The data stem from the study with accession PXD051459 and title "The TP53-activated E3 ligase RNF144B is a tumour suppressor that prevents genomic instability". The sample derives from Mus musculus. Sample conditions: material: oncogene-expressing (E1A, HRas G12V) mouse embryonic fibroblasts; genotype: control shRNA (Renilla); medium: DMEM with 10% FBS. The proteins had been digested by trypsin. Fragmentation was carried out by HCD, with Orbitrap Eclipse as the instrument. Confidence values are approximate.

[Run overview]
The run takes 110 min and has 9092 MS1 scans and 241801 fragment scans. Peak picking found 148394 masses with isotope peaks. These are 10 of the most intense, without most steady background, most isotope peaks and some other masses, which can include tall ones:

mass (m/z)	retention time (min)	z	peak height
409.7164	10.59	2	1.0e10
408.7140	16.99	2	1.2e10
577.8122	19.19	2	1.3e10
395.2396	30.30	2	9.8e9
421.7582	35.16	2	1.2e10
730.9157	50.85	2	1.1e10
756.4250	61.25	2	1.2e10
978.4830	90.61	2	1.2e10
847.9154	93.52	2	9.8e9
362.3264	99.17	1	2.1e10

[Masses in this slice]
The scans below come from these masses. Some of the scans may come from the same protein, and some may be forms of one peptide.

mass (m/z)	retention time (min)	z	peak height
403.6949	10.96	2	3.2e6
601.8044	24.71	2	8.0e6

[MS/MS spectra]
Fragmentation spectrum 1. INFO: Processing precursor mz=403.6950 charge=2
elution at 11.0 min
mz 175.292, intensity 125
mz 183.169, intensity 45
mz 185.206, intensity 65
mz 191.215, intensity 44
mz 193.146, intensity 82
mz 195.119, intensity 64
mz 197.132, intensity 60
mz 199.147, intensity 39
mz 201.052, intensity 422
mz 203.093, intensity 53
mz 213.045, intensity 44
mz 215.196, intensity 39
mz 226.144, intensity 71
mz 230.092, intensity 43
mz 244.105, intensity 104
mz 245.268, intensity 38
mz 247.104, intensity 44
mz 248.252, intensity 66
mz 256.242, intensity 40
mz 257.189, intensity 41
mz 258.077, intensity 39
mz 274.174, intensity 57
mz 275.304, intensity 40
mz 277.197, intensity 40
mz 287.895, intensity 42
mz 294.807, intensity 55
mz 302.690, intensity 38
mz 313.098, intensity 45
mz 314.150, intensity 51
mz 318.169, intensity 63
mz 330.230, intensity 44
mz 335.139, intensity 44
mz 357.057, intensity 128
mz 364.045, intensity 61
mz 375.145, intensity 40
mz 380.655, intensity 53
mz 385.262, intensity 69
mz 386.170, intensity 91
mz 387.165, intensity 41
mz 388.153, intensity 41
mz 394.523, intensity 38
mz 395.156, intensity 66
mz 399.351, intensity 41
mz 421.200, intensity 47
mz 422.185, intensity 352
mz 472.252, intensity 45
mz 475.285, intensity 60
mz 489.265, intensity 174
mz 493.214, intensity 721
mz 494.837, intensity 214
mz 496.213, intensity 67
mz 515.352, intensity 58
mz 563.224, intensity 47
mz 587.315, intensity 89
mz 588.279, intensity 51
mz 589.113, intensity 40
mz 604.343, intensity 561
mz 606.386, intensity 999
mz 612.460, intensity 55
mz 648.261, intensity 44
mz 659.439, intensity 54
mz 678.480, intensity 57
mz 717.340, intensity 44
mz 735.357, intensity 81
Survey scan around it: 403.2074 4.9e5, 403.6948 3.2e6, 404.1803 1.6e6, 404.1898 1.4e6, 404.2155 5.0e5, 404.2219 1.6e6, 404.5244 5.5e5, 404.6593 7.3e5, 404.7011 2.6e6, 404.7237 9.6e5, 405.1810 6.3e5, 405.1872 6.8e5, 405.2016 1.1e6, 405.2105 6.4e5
First choice: AELASC[Carbamidomethyl]R
Estimated confidence: 98%
Source protein: VPS35 endosomal protein-sorting factor-like (Vps35l, Q8BWQ6)
Fragment annotation:
y_4^2+	247.104
y_2	335.139
y_3	422.185
b_5	472.252
y_4	493.214
y_5-H2O	588.279
y_6-H2O	717.340
y_6	735.357

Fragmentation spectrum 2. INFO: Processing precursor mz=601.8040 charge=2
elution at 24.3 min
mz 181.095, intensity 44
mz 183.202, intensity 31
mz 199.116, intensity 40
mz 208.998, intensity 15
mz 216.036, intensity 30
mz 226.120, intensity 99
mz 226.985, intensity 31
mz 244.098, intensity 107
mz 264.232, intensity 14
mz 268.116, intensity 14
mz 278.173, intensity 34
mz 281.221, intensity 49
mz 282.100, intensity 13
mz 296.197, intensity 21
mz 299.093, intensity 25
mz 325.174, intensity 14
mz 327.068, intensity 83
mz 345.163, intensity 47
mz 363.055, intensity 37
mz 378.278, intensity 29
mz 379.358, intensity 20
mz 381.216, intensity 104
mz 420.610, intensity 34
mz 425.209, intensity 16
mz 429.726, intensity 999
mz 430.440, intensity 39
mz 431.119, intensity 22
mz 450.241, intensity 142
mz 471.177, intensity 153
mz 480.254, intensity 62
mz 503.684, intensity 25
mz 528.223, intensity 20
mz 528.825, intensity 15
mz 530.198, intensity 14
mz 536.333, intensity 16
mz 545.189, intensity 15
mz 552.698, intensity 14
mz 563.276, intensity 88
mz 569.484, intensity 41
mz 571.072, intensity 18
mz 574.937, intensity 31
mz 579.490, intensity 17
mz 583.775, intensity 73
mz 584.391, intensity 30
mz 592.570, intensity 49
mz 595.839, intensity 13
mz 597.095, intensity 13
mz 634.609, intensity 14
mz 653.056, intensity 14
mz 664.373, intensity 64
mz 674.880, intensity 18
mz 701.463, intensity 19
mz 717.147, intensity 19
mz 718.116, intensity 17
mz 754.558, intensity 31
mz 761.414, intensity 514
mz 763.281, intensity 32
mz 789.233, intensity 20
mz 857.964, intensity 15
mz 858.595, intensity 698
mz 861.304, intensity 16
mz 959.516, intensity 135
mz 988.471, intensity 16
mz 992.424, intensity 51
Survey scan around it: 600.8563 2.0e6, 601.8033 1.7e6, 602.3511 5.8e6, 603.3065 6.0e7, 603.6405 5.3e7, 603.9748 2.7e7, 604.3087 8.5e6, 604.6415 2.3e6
First choice: ENTPPTLSSTR
Estimated confidence: 99%
Source protein: Ribonucleoside-diphosphate reductase subunit M2 (Rrm2, P11157)
Fragment annotation:
b_2	244.098
y_7^2+	381.216
y_8^2+	429.726
y_4	450.241
y_9^2+	480.254
y_6	664.373
y_7	761.414
y_9	959.516

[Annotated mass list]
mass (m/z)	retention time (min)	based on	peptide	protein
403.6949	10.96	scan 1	AELASC[Carbamidomethyl]R	Vps35l
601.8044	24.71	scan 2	ENTPPTLSSTR	Rrm2